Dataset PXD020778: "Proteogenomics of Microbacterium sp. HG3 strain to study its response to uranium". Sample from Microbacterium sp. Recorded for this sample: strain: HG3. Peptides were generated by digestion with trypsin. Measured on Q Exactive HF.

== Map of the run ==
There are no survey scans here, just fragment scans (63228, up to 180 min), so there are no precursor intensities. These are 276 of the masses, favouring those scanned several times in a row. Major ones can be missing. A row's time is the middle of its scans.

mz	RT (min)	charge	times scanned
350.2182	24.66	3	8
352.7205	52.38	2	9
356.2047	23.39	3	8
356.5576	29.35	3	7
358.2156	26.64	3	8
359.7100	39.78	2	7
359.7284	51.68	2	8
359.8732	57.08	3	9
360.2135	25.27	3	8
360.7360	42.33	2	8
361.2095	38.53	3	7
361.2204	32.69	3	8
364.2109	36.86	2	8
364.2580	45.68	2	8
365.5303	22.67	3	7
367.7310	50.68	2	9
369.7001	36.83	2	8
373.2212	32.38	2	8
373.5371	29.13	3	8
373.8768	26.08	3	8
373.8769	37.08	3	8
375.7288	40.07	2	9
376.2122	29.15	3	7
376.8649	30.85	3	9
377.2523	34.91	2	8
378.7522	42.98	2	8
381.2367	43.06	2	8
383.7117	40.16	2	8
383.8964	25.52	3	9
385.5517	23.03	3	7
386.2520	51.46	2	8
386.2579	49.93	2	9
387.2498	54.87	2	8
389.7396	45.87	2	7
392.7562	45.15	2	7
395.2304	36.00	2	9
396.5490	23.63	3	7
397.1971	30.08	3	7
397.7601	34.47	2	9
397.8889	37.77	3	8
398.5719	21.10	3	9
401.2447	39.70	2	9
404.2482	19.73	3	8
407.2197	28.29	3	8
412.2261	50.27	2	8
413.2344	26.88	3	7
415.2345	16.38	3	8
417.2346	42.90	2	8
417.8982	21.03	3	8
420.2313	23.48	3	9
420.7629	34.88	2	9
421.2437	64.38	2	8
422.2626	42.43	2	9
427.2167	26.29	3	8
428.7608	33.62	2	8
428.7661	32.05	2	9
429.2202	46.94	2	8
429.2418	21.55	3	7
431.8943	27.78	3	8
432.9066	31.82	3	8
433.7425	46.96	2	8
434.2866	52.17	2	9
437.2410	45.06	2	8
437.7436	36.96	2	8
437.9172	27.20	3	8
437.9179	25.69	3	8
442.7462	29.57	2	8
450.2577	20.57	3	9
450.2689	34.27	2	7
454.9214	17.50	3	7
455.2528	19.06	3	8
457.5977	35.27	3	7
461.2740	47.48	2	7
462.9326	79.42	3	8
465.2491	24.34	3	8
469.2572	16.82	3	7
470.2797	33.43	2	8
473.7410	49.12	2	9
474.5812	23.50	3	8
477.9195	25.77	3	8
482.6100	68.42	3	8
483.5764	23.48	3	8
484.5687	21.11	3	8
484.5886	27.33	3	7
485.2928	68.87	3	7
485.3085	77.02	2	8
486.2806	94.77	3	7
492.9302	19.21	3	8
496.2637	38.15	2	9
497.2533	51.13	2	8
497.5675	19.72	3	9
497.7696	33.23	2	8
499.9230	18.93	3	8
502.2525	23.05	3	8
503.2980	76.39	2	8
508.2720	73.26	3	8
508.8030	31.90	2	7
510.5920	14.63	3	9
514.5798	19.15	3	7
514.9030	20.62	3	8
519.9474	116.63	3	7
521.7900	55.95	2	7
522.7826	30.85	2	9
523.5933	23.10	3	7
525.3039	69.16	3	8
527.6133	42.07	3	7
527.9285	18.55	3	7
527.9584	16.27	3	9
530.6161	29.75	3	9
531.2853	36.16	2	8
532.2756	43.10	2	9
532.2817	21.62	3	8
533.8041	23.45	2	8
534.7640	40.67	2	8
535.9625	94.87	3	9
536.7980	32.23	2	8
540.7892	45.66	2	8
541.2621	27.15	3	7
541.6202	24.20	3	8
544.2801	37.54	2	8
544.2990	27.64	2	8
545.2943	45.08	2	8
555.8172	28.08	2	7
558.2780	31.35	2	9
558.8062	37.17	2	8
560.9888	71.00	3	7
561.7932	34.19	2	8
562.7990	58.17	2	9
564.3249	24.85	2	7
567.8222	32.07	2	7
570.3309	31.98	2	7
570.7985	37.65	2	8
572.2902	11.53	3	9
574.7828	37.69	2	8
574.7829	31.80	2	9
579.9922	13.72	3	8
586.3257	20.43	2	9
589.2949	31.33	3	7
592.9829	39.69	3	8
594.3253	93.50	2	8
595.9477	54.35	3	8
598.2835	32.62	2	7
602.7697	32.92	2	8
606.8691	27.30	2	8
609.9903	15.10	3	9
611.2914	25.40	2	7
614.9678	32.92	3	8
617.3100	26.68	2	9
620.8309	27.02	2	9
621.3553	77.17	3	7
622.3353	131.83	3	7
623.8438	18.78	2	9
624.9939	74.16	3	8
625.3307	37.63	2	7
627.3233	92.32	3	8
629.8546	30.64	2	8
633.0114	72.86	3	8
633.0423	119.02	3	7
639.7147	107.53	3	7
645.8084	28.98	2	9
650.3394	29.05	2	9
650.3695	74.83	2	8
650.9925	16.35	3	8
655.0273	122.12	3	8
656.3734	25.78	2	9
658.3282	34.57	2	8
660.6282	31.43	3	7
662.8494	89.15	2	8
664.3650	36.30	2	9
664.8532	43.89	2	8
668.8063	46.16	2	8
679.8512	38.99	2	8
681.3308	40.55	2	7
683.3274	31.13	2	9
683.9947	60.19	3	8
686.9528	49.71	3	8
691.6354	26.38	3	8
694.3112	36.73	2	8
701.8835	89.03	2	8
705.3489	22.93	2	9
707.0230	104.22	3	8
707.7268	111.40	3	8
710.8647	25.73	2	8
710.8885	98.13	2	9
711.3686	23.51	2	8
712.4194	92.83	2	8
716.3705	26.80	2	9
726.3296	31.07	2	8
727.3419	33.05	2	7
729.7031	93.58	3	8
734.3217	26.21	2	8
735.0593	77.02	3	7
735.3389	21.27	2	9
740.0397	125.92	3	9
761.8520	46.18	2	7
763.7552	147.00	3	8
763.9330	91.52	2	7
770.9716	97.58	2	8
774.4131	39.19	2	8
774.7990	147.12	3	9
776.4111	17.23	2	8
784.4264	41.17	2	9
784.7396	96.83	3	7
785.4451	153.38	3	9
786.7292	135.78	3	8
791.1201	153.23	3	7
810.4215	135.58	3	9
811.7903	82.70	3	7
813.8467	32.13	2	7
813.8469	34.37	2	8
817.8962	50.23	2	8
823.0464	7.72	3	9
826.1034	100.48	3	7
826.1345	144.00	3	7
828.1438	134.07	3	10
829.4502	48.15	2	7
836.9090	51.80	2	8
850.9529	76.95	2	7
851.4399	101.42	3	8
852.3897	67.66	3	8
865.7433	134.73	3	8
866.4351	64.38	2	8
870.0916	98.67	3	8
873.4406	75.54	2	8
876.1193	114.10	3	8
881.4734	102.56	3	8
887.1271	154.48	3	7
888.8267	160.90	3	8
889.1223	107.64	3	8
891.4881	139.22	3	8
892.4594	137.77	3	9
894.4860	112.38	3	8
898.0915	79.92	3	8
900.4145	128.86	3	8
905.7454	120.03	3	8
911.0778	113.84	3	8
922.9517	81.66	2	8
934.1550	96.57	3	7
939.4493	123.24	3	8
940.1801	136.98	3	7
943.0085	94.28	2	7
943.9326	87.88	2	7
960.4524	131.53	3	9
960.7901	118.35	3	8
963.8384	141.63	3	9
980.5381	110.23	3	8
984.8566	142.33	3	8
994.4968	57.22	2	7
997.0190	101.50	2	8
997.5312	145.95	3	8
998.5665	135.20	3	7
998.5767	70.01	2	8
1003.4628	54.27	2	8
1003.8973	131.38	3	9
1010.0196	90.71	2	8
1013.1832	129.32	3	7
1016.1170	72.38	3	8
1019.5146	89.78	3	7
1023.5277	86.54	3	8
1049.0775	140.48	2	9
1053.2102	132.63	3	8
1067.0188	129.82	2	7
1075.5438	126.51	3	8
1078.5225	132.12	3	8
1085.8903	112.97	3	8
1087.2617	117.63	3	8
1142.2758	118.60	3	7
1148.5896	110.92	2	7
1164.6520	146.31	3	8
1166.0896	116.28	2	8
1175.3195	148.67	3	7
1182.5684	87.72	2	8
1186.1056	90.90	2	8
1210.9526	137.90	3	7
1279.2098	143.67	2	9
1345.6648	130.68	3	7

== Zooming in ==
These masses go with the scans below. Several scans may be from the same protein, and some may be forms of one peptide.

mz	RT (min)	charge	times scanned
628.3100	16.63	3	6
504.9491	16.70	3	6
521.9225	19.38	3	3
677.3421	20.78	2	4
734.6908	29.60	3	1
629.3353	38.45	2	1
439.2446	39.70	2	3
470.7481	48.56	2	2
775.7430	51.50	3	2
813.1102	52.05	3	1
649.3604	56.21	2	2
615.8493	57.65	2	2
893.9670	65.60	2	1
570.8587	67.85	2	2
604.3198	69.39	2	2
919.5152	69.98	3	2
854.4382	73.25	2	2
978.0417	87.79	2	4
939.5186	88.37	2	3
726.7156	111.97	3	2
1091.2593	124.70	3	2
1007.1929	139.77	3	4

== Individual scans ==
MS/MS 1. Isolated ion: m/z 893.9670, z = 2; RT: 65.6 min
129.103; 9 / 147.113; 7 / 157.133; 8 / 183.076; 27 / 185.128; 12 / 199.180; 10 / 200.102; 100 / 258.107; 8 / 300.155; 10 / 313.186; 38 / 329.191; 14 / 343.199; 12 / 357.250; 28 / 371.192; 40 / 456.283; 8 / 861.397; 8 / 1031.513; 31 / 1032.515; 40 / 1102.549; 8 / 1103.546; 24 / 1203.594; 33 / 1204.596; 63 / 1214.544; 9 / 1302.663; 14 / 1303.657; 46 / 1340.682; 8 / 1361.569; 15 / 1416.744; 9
Best hit: IAADIVTAGLQ(deam)ESTSPGR, more likely than not
Source protein: tetrahydrofolate synthase (F6W70_09865, A0AAD3X5H5, Microbacterium maritypicum), if the peptide is right
Annotation:
1204.596: y12
1303.657: y13
1032.515: y10
371.192: b4
1103.546: y11
329.191: y3
343.199: a4
185.128: b2
300.155: int(ADI)
1416.744: y14
157.133: a2

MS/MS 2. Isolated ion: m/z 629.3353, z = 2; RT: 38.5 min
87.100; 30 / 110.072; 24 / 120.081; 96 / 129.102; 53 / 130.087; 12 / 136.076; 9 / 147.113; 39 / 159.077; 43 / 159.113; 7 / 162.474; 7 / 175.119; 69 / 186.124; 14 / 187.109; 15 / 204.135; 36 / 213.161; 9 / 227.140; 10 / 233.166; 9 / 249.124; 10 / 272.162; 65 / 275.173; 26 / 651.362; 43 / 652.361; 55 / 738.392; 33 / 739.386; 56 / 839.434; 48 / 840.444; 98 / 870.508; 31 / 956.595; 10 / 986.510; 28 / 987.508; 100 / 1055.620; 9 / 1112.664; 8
Best hit: TGLFTSPHLER, almost certain
Source protein: tetrahydrofolate synthase (F6W70_09865, A0AAD3X5H5, Microbacterium maritypicum)
Annotation:
120.081: immonium F
175.119: y1
272.162: b3
839.434: y7
159.077: b2
651.362: y5
738.392: y6
986.510: y8
110.072: immonium H
249.124: int(FT)

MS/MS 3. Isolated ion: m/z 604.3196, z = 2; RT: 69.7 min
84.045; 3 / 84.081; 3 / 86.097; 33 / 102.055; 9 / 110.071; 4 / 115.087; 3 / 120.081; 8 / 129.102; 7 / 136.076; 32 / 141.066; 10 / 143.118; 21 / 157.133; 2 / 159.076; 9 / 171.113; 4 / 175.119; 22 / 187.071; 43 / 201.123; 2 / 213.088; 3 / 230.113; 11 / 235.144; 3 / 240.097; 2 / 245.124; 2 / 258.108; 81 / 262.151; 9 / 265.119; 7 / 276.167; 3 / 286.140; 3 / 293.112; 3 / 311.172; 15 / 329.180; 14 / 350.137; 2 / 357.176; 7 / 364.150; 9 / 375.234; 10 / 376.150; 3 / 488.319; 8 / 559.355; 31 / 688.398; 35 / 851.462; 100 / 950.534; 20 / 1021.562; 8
Best hit: ADAVYEALLSR, almost certain
Source protein: tetrahydrofolate synthase (F6W70_09865, A0AAD3X5H5, Microbacterium maritypicum)
Annotation:
851.462: y7
258.108: b3
187.071: b2
688.398: y6
86.097: immonium L/I
136.076: immonium Y
559.355: y5
175.119: y1
143.118: int(AV-CO)
950.534: y8
329.180: a4
230.113: a3
375.234: y3
262.151: y2
102.055: immonium E
364.150: int(YEA)
159.076: a2
488.319: y4
1021.562: y9
357.176: b4
265.119: int(YE-CO)
171.113: int(AV)
84.045: immonium E-H2O
286.140: int(DAV)
293.112: int(YE)
240.097: b3-H2O
245.124: y2-NH3
201.123: int(LS)

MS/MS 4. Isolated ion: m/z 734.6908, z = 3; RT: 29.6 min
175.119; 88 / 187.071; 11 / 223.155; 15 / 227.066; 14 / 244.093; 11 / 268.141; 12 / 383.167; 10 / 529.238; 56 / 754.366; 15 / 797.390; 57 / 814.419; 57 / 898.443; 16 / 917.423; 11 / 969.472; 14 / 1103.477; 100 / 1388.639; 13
Best hit: (ac)-SDQRPQYGELATPEEQRR, highly likely
Source protein: DUF6264 family protein (PWF71_11295, A0AAJ5SM74, Microbacterium maritypicum)
Annotation:
1103.477: b9
175.119: y1
814.419: y6
797.390: y6-NH3
529.238: b4
898.443: y7-NH3
969.472: y8-NH3
227.066: b2-H2O
1388.639: b12
244.093: int(DQ)
187.071: int(GE)

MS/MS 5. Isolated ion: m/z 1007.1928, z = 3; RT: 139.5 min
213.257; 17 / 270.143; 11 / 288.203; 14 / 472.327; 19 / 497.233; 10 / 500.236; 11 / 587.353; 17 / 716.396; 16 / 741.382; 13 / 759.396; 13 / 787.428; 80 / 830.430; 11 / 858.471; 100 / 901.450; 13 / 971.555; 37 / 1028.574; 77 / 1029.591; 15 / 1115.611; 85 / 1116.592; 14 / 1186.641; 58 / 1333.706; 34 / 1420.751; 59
Best hit: SSLETQLAALEGGASALSFASGLAAEDALLR, almost certain
Source protein: Cystathionine gamma-synthase (F6W70_03380, A0AAD3X3A2, Microbacterium maritypicum)
Annotation:
858.471: y8
1115.611: y11
787.428: y7
1028.574: y10
1420.751: y14
1186.641: y12
971.555: y9
1333.706: y13
472.327: y4
587.353: y5
716.396: y6
288.203: y2
759.396: b7
741.382: b7-H2O
901.450: b9
830.430: b8
270.143: b3-H2O
500.236: b5-H2O

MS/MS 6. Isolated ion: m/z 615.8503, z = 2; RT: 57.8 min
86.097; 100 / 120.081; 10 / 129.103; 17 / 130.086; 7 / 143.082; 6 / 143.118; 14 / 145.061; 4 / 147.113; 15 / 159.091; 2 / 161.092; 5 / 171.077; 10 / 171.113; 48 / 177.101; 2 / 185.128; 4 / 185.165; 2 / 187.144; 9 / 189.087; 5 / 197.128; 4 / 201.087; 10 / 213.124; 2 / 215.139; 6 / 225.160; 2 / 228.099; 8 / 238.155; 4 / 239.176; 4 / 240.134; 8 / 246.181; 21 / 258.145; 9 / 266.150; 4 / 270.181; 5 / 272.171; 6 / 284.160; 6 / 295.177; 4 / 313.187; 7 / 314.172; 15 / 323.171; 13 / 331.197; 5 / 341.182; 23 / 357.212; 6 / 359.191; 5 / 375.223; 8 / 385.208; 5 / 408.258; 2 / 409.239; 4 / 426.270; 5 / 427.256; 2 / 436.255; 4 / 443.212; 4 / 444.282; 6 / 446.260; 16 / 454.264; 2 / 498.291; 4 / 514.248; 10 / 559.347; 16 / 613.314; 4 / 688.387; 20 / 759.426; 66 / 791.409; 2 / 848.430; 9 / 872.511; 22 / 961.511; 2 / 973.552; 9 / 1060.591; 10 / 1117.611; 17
Best hit: LGSTIAEIAEVK, almost certain
Source protein: tetrahydrofolate synthase (F6W70_09865, A0AAD3X5H5, Microbacterium maritypicum)
Annotation:
86.097: immonium L/I
759.426: y7
171.113: b2
341.182: b4-H2O
872.511: y8
246.181: y2
688.387: y6
129.103: y1-H2O
1117.611: y11
446.260: y4
559.347: y5
314.172: int(IAE)
147.113: y1
143.118: a2
1060.591: y10
171.077: int(ST-H2O)
201.087: int(AE)
187.144: int(TI-CO)
973.552: y9
258.145: b3
240.134: b3-H2O
375.223: y3
130.086: y1-NH3
215.139: int(TI)
357.212: y3-H2O
359.191: b4
385.208: int(AEIA)
161.092: int(ST-CO)
189.087: int(ST)
331.197: a4
185.128: int(IA)
145.061: int(GS)
197.128: int(TI-H2O)
443.212: int(EIAE)
454.264: b5-H2O
427.256: int(IAEI)

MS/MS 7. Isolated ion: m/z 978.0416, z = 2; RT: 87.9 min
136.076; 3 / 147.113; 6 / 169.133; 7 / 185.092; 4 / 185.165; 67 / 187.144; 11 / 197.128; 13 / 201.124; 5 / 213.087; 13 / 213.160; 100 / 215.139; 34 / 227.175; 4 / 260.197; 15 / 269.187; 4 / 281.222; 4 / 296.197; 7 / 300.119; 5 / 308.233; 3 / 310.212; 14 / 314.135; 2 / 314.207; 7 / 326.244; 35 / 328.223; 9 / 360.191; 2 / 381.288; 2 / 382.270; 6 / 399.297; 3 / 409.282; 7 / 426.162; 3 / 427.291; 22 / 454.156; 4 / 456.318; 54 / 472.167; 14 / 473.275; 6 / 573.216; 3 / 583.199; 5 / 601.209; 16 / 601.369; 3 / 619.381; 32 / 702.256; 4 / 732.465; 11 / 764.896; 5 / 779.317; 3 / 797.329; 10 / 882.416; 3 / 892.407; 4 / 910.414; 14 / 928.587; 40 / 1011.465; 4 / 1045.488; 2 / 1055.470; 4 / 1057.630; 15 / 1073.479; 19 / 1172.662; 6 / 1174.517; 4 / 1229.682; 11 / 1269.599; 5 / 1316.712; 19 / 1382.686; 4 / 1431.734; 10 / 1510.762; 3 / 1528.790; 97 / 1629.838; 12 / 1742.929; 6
Best hit: VILTPDSGDEPVIYPVLK, almost certain
Source protein: DNA-directed RNA polymerase subunit beta' (rpoC, A0AAJ5VCT3, Microbacterium maritypicum)
Annotation:
213.160: b2
1528.790: y14
185.165: a2
456.318: y4
928.587: y8
326.244: b3
215.139: int(LT)
619.381: y5
427.291: b4
1316.712: y12
601.209: int(PDSGDE)
1057.630: y9
260.197: y2
310.212: int(PVI)
472.167: int(PDSGD)
213.087: int(PD)
197.128: int(PV)
1629.838: y15
1229.682: y11
187.144: int(LT-CO)
732.465: y6
1431.734: y13
328.223: int(ILT)
169.133: int(PV-CO)
409.282: b4-H2O
1742.929: y16
473.275: int(PVIY)
1172.662: y10
147.113: y1
764.896: y14++
300.119: int(PDS)
185.092: int(PD-CO)
227.175: int(IL)
399.297: a4
136.076: immonium Y
308.233: b3-H2O
360.191: int(YPV)
314.135: int(TPD)

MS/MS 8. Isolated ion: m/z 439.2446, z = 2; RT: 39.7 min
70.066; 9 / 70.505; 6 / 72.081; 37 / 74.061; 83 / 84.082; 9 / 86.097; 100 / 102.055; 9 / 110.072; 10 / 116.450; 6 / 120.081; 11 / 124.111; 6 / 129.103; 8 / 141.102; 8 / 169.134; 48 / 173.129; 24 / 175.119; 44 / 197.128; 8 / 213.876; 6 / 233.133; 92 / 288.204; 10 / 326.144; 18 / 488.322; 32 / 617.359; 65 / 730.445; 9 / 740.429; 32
Best hit: M(ox)IESLLR, almost certain
Source protein: tetrahydrofolate synthase (F6W70_09865, A0AAD3X5H5, Microbacterium maritypicum)
Annotation:
86.097: immonium L/I
233.133: a2
617.359: y5
175.119: y1
488.322: y4
288.204: y2
730.445: y6
102.055: immonium E
197.128: b2-CH4SO

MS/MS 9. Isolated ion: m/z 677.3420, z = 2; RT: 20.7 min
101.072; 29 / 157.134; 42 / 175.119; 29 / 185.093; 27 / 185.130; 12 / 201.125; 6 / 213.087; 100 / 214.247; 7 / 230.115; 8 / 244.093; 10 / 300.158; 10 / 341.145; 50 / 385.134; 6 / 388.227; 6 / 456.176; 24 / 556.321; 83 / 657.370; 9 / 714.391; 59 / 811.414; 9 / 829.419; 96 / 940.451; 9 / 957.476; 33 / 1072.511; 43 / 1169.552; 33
Best hit: unidentified

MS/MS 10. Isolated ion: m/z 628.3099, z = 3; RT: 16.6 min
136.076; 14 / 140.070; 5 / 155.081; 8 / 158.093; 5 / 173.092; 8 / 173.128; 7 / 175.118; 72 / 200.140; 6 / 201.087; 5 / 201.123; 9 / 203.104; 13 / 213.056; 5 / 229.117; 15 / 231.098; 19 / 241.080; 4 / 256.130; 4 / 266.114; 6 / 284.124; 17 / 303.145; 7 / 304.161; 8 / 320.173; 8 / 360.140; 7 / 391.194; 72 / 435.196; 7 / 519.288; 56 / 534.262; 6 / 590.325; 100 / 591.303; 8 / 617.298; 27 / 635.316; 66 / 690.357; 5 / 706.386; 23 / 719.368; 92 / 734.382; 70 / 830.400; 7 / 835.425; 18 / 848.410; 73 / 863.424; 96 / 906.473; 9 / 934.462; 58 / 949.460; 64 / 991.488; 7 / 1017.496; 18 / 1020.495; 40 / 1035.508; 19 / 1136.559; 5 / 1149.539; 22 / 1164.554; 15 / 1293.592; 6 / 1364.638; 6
Best hit: YRDVTVEATEEAKSER, almost certain
Source protein: DNA-directed RNA polymerase subunit beta' (rpoC, A0AAJ5VCT3, Microbacterium maritypicum)
Annotation:
590.325: y5
863.424: b7
719.368: y6
848.410: y7
175.118: y1
391.194: y3
734.382: b6
635.316: b5
949.460: y8
934.462: b8
519.288: y4
1020.495: y9
617.298: b5-H2O
706.386: a6
1149.539: y10
1035.508: b9
231.098: int(TE)
1017.496: b9-H2O
835.425: a7
1164.554: b10
229.117: int(VE)
136.076: immonium Y
203.104: int(TE-CO)
906.473: a8
201.123: int(VT)
173.092: int(AT)
304.161: y2
320.173: b2
155.081: int(AT-H2O)
173.128: int(VT-CO)
360.140: int(TEE)
830.400: y7-H2O
303.145: b2-NH3
435.196: b3
1293.592: b11
200.140: int(AK)
1364.638: b12
534.262: b4
158.093: y1-NH3
1136.559: a10
201.087: int(EA)

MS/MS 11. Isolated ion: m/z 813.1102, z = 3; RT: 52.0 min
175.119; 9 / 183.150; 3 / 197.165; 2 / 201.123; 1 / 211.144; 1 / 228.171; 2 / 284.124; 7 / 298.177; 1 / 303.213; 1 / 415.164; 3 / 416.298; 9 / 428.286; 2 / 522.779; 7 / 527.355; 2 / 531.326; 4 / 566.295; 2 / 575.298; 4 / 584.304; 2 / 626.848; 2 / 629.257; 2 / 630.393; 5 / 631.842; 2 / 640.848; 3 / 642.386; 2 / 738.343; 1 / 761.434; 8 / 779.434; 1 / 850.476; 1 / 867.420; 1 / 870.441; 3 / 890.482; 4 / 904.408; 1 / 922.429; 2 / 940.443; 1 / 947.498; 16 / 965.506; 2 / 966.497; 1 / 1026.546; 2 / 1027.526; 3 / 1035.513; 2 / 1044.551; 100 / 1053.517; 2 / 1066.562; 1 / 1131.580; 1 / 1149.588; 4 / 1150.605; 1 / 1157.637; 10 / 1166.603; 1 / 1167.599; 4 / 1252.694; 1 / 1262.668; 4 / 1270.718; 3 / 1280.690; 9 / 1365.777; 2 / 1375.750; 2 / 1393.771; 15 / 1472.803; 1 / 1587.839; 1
Best hit: KVTVVDHADTTLLPGEMVDLKR, almost certain
Source protein: DNA-directed RNA polymerase subunit beta' (rpoC, A0AAJ5VCT3, Microbacterium maritypicum)
Annotation:
1044.551: y9
947.498: y8
1393.771: b13
1157.637: y10
416.298: y3
1280.690: b12
175.119: y1
761.434: y6
522.779: y9++
284.124: int(PGE)
630.393: y5
1167.599: b11
531.326: y4
1149.588: b11-H2O
890.482: y7
1262.668: b12-H2O
575.298: b11-H2O++
415.164: int(PGEM)
1027.526: y9-NH3
1270.718: y11
640.848: b12++
629.257: int(PGEMVD)
642.386: b6
228.171: b2
965.506: b9
1026.546: y9-H2O
584.304: b11++
1365.777: a13
631.842: b12-H2O++
1375.750: b13-H2O
428.286: b4
527.355: b5
1472.803: y13
303.213: y2
1252.694: a12
779.434: b7
201.123: int(VT)
211.144: b2-NH3
1587.839: y14
1066.562: b10
850.476: b8

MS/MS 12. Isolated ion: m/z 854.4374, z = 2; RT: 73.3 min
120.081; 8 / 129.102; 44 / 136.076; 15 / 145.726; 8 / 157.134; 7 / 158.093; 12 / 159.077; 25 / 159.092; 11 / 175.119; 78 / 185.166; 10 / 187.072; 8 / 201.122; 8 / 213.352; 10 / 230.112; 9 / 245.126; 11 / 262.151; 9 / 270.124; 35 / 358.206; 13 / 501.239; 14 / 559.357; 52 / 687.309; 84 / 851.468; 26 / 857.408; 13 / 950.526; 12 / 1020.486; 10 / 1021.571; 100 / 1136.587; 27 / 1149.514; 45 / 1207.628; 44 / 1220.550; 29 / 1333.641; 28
Relative to scan 3, this peptide measures about 500.24 Da heavier. Shared peaks include scan 3's y1, y2, y5, y7, y8 and y9. Shifted by that mass: that scan's b2 to 687.309 (b7 here), b4 to 857.408 (b9 here).
Best hit: SAADRADAVYEALLSR, almost certain
Source protein: tetrahydrofolate synthase (F6W70_09865, A0AAD3X5H5, Microbacterium maritypicum)
Annotation:
1021.571: y9
687.309: b7
175.119: y1
559.357: y5
1149.514: b11
1207.628: y11
1220.550: b12
1333.641: b13
1136.587: y10
851.468: y7
159.077: b2
136.076: immonium Y
501.239: b5
857.408: b9
358.206: y3-NH3
950.526: y8
158.093: y1-NH3
245.126: y2-NH3
1020.486: b10
262.151: y2
230.112: b3
187.072: int(AD)
201.122: int(LS)

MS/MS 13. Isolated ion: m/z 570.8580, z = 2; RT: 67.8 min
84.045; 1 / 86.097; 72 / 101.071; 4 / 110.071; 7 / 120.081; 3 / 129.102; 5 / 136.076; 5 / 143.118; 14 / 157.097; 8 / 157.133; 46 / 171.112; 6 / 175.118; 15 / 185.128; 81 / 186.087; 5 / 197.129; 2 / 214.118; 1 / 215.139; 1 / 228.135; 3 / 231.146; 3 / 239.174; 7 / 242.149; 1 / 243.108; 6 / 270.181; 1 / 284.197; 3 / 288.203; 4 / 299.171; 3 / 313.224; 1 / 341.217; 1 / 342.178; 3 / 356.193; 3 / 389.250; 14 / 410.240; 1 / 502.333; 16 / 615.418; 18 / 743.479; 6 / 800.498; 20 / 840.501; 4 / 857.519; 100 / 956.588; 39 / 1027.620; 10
Best hit: LAVGGQLLTIR, almost certain
Source protein: tetrahydrofolate synthase (F6W70_09865, A0AAD3X5H5, Microbacterium maritypicum)
Annotation:
857.519: y8
185.128: b2
86.097: immonium L/I
157.133: a2
956.588: y9
800.498: y7
615.418: y5
502.333: y4
175.118: y1
389.250: y3
143.118: int(AV-CO)
1027.620: y10
157.097: int(VG)
171.112: int(AV)
243.108: int(GGQ)
743.479: y6
129.102: int(VG-CO)
186.087: int(GQ)
288.203: y2
101.071: immonium Q
342.178: int(VGGQ)
356.193: int(GGQL)
284.197: b3
299.171: int(GQL)
228.135: int(AVG)
197.129: int(LT-H2O)
84.045: immonium Q-NH3
214.118: int(VGG)
341.217: b4
242.149: int(QL)
215.139: int(LT)
313.224: a4

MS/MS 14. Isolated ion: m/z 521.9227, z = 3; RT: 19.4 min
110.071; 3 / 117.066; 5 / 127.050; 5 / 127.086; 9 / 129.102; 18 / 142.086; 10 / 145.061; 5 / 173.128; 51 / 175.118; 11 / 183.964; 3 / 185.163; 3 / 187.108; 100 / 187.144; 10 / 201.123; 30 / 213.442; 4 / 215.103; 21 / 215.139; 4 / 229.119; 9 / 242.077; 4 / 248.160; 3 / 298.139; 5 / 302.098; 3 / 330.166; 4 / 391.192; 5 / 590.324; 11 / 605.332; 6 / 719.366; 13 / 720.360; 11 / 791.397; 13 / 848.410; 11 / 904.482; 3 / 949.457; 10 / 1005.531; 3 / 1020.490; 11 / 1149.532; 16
Compared with scan 10, the neutral mass is about 319.16 Da lighter. Shared peaks include scan 10's y1, y3, y5, y6, y7, y8, y9 and y10. Shifted by that mass: that scan's b4 to 215.103 (b2 here).
Best hit: DVTVEATEEAKSER, almost certain
Source protein: DNA-directed RNA polymerase subunit beta' (rpoC, A0AAJ5VCT3, Microbacterium maritypicum)
Annotation:
187.108: a2
173.128: int(VT-CO)
201.123: int(VT)
215.103: b2
1149.532: y10
719.366: y6
848.410: y7
590.324: y5
175.118: y1
1020.490: y9
949.457: y8
229.119: int(VE)
298.139: b3-H2O
391.192: y3
330.166: int(TVE)

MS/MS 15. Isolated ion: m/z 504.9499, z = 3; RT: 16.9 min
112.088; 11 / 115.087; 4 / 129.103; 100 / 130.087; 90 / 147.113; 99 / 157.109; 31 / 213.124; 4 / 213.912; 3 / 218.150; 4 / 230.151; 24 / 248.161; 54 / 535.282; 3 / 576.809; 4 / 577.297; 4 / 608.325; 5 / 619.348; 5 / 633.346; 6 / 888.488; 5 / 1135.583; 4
Best hit: RPASGRPELMGITK, highly likely
Source protein: DNA-directed RNA polymerase subunit beta' (rpoC, A0AAJ5VCT3, Microbacterium maritypicum)
Annotation:
129.103: y1-H2O
147.113: y1
130.087: y1-NH3
248.161: y2
230.151: y2-H2O
112.088: immonium R-NH3
633.346: b12++
888.488: y8
608.325: b6-NH3

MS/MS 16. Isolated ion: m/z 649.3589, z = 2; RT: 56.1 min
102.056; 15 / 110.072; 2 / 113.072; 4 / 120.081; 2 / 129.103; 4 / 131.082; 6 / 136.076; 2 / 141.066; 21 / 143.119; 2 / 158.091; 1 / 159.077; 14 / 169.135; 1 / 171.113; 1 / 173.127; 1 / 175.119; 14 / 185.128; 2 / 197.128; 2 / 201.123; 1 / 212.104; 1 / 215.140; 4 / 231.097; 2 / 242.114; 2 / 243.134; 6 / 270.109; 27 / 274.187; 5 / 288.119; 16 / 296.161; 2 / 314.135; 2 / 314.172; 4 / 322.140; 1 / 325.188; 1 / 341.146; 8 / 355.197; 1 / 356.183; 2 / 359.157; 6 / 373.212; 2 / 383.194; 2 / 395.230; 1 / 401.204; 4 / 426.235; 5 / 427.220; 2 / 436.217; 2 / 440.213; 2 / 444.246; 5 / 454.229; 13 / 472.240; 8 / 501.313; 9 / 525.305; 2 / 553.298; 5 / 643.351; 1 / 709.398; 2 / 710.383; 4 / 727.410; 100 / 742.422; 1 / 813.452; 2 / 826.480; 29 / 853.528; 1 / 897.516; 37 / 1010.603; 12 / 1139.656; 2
Best hit: GTELAVPENIVR, almost certain
Source protein: Cystathionine gamma-synthase (F6W70_03380, A0AAD3X3A2, Microbacterium maritypicum)
Annotation:
727.410: y6
897.516: y8
826.480: y7
270.109: b3-H2O
141.066: b2-H2O
288.119: b3
102.056: immonium E
175.119: y1
159.077: b2
454.229: b5-H2O
1010.603: y9
501.313: y4
472.240: b5
341.146: int(PEN)
243.134: int(EL)
131.082: a2
444.246: a5
274.187: y2
553.298: b6-H2O
710.383: y6-NH3
215.140: int(EL-CO)
401.204: b4
314.172: int(ELA)
185.128: int(LA)
383.194: b4-H2O
296.161: int(ELA-H2O)
373.212: a4
440.213: int(VPEN)
197.128: int(VP)
709.398: y6-H2O
143.119: int(AV-CO)
231.097: int(TE)
171.113: int(AV)
158.091: y1-NH3
169.135: int(VP-CO)

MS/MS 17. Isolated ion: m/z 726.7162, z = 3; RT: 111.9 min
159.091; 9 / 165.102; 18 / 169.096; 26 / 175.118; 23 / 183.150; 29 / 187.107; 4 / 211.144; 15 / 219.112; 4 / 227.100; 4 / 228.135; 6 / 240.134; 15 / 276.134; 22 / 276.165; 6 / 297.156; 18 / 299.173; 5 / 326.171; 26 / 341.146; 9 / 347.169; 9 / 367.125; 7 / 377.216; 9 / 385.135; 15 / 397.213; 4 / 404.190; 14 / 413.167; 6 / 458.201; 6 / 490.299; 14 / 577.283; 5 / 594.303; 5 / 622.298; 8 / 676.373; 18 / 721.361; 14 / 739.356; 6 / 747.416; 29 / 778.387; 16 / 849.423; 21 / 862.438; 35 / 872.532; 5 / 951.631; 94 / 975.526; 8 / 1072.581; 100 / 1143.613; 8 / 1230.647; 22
Best hit: FQQFAVGAVSAPLDAWLTTR, almost certain
Source protein: Cystathionine gamma-synthase (F6W70_03380, A0AAD3X3A2, Microbacterium maritypicum)
Annotation:
1072.581: y9
862.438: y7
747.416: y6
183.150: int(PL-CO)
169.096: int(AP)
326.171: int(PLD)
175.118: y1
276.134: b2
1230.647: y11
849.423: b8
676.373: y5
778.387: b7
211.144: int(PL)
490.299: y4
721.361: b6
404.190: b3
159.091: immonium W
347.169: int(QFA)
377.216: y3
622.298: b5
975.526: y8
1143.613: y10
228.135: int(AVG)
276.165: y2
299.173: int(AVGA)
594.303: a5
219.112: int(FA)
187.107: int(VS)

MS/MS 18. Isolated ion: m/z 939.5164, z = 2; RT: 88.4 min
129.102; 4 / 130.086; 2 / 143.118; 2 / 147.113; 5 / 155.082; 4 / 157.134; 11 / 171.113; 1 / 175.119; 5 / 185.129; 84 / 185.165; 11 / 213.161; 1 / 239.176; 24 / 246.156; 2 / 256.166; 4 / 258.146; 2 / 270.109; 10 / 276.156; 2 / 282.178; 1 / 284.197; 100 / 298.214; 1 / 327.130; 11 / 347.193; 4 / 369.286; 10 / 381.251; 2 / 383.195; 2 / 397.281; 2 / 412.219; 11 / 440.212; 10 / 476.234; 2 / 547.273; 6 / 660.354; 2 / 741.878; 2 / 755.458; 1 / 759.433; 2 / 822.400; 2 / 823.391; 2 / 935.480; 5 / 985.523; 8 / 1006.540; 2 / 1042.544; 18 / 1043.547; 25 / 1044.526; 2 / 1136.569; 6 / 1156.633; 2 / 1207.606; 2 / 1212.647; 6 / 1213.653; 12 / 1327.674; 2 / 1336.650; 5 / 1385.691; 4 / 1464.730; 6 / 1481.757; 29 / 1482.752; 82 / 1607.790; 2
Best hit: LAVIPGDGIGPEVIAEAEK, almost certain
Source protein: 3-isopropylmalate dehydrogenase (NMQ05_10030, A0ACD4B1X5, Microbacterium maritypicum)
Annotation:
284.197: b3
185.129: b2
1481.757: y15
1042.544: y10
327.130: int(PGDG)
157.134: a2
185.165: int(VI-CO)
369.286: a4
270.109: int(PGD)
440.212: int(PGDGI)
985.523: y9
547.273: y5
1464.730: y15-NH3
1212.647: y12
147.113: y1
129.102: y1-H2O
347.193: y3
155.082: int(PG)
660.354: y6
143.118: int(AV-CO)
130.086: y1-NH3
1327.674: y13
476.234: y4
397.281: b4
381.251: int(AVIP)
276.156: y2
258.146: y2-H2O
383.195: int(IPGD)
171.113: int(AV)
213.161: int(VI)

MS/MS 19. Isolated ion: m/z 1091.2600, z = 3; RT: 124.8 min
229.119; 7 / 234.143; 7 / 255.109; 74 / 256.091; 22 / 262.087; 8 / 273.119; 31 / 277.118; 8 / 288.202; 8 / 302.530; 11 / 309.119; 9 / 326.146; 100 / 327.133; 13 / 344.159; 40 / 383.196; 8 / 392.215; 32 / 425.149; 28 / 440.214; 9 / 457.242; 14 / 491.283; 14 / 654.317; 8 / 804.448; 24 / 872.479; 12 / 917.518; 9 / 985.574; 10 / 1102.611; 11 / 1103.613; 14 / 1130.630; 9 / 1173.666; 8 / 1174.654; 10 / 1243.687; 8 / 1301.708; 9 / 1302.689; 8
Best hit: unknown

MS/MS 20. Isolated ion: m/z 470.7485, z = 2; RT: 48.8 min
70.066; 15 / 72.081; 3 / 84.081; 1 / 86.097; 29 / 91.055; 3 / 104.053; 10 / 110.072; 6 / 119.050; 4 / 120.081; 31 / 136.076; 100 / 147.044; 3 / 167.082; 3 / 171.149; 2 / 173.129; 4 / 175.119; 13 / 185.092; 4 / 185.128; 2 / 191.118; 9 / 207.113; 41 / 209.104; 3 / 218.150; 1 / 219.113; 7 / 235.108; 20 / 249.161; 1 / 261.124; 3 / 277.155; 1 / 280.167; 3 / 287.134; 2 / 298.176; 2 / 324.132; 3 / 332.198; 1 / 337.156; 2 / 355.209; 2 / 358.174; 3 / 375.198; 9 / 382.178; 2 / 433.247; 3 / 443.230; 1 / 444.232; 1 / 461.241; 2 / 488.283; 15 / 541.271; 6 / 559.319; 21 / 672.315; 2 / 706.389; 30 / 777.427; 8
Best hit: YAFALAER, almost certain
Source protein: a variant or close relative of 3-isopropylmalate dehydrogenase (NMQ05_10030, A0ACD4B1X5, Microbacterium maritypicum)
Annotation:
136.076: immonium Y
207.113: a2
120.081: immonium F
706.389: y6
86.097: immonium L/I
559.319: y5
235.108: b2
488.283: y4
175.119: y1
375.198: y3
191.118: int(AF-CO)
777.427: y7
219.113: int(AF)
358.174: y3-NH3
280.167: y5++
185.128: int(AL)
382.178: b3
287.134: y2-NH3
332.198: int(FAL)

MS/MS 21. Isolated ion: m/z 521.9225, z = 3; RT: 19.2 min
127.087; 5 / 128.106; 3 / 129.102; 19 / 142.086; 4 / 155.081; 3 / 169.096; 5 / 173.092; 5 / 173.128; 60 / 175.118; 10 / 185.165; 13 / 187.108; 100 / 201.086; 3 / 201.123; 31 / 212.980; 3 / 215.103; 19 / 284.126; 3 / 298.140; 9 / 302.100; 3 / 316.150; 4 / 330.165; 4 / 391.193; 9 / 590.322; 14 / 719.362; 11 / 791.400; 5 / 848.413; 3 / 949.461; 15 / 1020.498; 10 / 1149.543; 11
The same precursor as scan 14 and at about the same time. The peaks in common include scan 14's y1, y3, y5, y6, y7, y8, y9 and y10.
Best hit: DVTVEATEEAKSER, almost certain
Source protein: DNA-directed RNA polymerase subunit beta' (rpoC, A0AAJ5VCT3, Microbacterium maritypicum)
Annotation:
187.108: a2
173.128: int(VT-CO)
201.123: int(VT)
215.103: b2
949.461: y8
590.322: y5
1149.543: y10
719.362: y6
1020.498: y9
175.118: y1
298.140: b3-H2O
391.193: y3
173.092: int(AT)
330.165: int(TVE)
316.150: b3
201.086: int(EA)
848.413: y7
155.081: int(AT-H2O)

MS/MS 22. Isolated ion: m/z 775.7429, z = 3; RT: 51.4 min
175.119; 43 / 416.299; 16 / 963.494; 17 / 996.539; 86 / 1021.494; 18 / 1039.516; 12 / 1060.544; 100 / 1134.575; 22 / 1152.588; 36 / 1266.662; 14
Best hit: VTVVDHADTTLLPGEM(ox)VDLKR, highly likely
Source protein: DNA-directed RNA polymerase subunit beta' (rpoC, A0AAJ5VCT3, Microbacterium maritypicum)
Annotation:
1060.544: y9
175.119: y1
1152.588: b11
1134.575: b11-H2O
1021.494: b10-H2O
963.494: y8
416.299: y3
1039.516: b10

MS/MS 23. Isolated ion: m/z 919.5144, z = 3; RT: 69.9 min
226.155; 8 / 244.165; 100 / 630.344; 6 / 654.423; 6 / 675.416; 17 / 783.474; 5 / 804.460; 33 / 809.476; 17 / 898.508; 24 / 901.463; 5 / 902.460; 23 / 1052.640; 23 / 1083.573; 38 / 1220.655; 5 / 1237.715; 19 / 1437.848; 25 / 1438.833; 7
Best hit: RATLLVEDGQHVTVGQPILVGTLDPK, highly likely
Source protein: DNA-directed RNA polymerase subunit beta' (rpoC, A0AAJ5VCT3, Microbacterium maritypicum)
Annotation:
244.165: y2
1083.573: b10
1437.848: y14
898.508: b8
1052.640: y10
1237.715: y12
226.155: y2-H2O
654.423: b6
630.344: y6
783.474: b7
901.463: b17++
1220.655: b11

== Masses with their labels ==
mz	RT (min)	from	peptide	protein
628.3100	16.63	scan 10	YRDVTVEATEEAKSER	rpoC
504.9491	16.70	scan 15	RPASGRPELMGITK	rpoC
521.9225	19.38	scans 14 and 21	DVTVEATEEAKSER	rpoC
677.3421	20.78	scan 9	unlabelled	-
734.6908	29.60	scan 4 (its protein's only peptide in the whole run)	(ac)-SDQRPQYGELATPEEQRR	DUF6264 family protein (A0AAJ5SM74) (rests on one peptide)
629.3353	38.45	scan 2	TGLFTSPHLER	tetrahydrofolate synthase (A0AAD3X5H5)
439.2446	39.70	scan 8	M(ox)IESLLR	tetrahydrofolate synthase (A0AAD3X5H5)
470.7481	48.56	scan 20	YAFALAER	a variant or close relative of 3-isopropylmalate dehydrogenase (A0ACD4B1X5)
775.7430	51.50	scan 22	VTVVDHADTTLLPGEM(ox)VDLKR	rpoC
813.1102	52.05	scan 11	KVTVVDHADTTLLPGEMVDLKR	rpoC
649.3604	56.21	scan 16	GTELAVPENIVR	Cystathionine gamma-synthase (A0AAD3X3A2)
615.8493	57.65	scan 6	LGSTIAEIAEVK	tetrahydrofolate synthase (A0AAD3X5H5)
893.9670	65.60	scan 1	IAADIVTAGLQ(deam)ESTSPGR (uncertain)	tetrahydrofolate synthase (A0AAD3X5H5), if the peptide is right
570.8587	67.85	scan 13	LAVGGQLLTIR	tetrahydrofolate synthase (A0AAD3X5H5)
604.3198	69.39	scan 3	ADAVYEALLSR	tetrahydrofolate synthase (A0AAD3X5H5)
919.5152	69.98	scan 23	RATLLVEDGQHVTVGQPILVGTLDPK	rpoC
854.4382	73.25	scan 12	SAADRADAVYEALLSR	tetrahydrofolate synthase (A0AAD3X5H5)
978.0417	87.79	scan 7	VILTPDSGDEPVIYPVLK	rpoC
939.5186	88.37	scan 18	LAVIPGDGIGPEVIAEAEK	3-isopropylmalate dehydrogenase (A0ACD4B1X5)
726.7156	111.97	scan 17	FQQFAVGAVSAPLDAWLTTR	Cystathionine gamma-synthase (A0AAD3X3A2)
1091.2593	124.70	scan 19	unlabelled	-
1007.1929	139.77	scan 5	SSLETQLAALEGGASALSFASGLAAEDALLR	Cystathionine gamma-synthase (A0AAD3X3A2)

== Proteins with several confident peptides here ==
- Scans 2, 3, 6, 8, 12 and 13: 6 peptides of tetrahydrofolate synthase (F6W70_09865, A0AAD3X5H5, Microbacterium maritypicum). These scans cover residues 2-17, 61-67, 73-83, 182-193 and 241-251 of its 450 residues. Scan 1 may belong here too.
- Scans 5, 16 and 17: 3 peptides of Cystathionine gamma-synthase (F6W70_03380, A0AAD3X3A2, Microbacterium maritypicum). These scans cover residues 57-87, 226-245 and 349-360 of its 384 residues.
- Scans 7, 10, 11, 14, 15, 21, 22 and 23: 7 peptides of DNA-directed RNA polymerase subunit beta' (rpoC, A0AAJ5VCT3, Microbacterium maritypicum). These scans cover residues 1049-1092, 1137-1158, 1172-1185 and 1240-1255 of its 1291 residues.
- Scans 18 and 20: 2 peptides of 3-isopropylmalate dehydrogenase (NMQ05_10030, A0ACD4B1X5, Microbacterium maritypicum) or of its close relatives.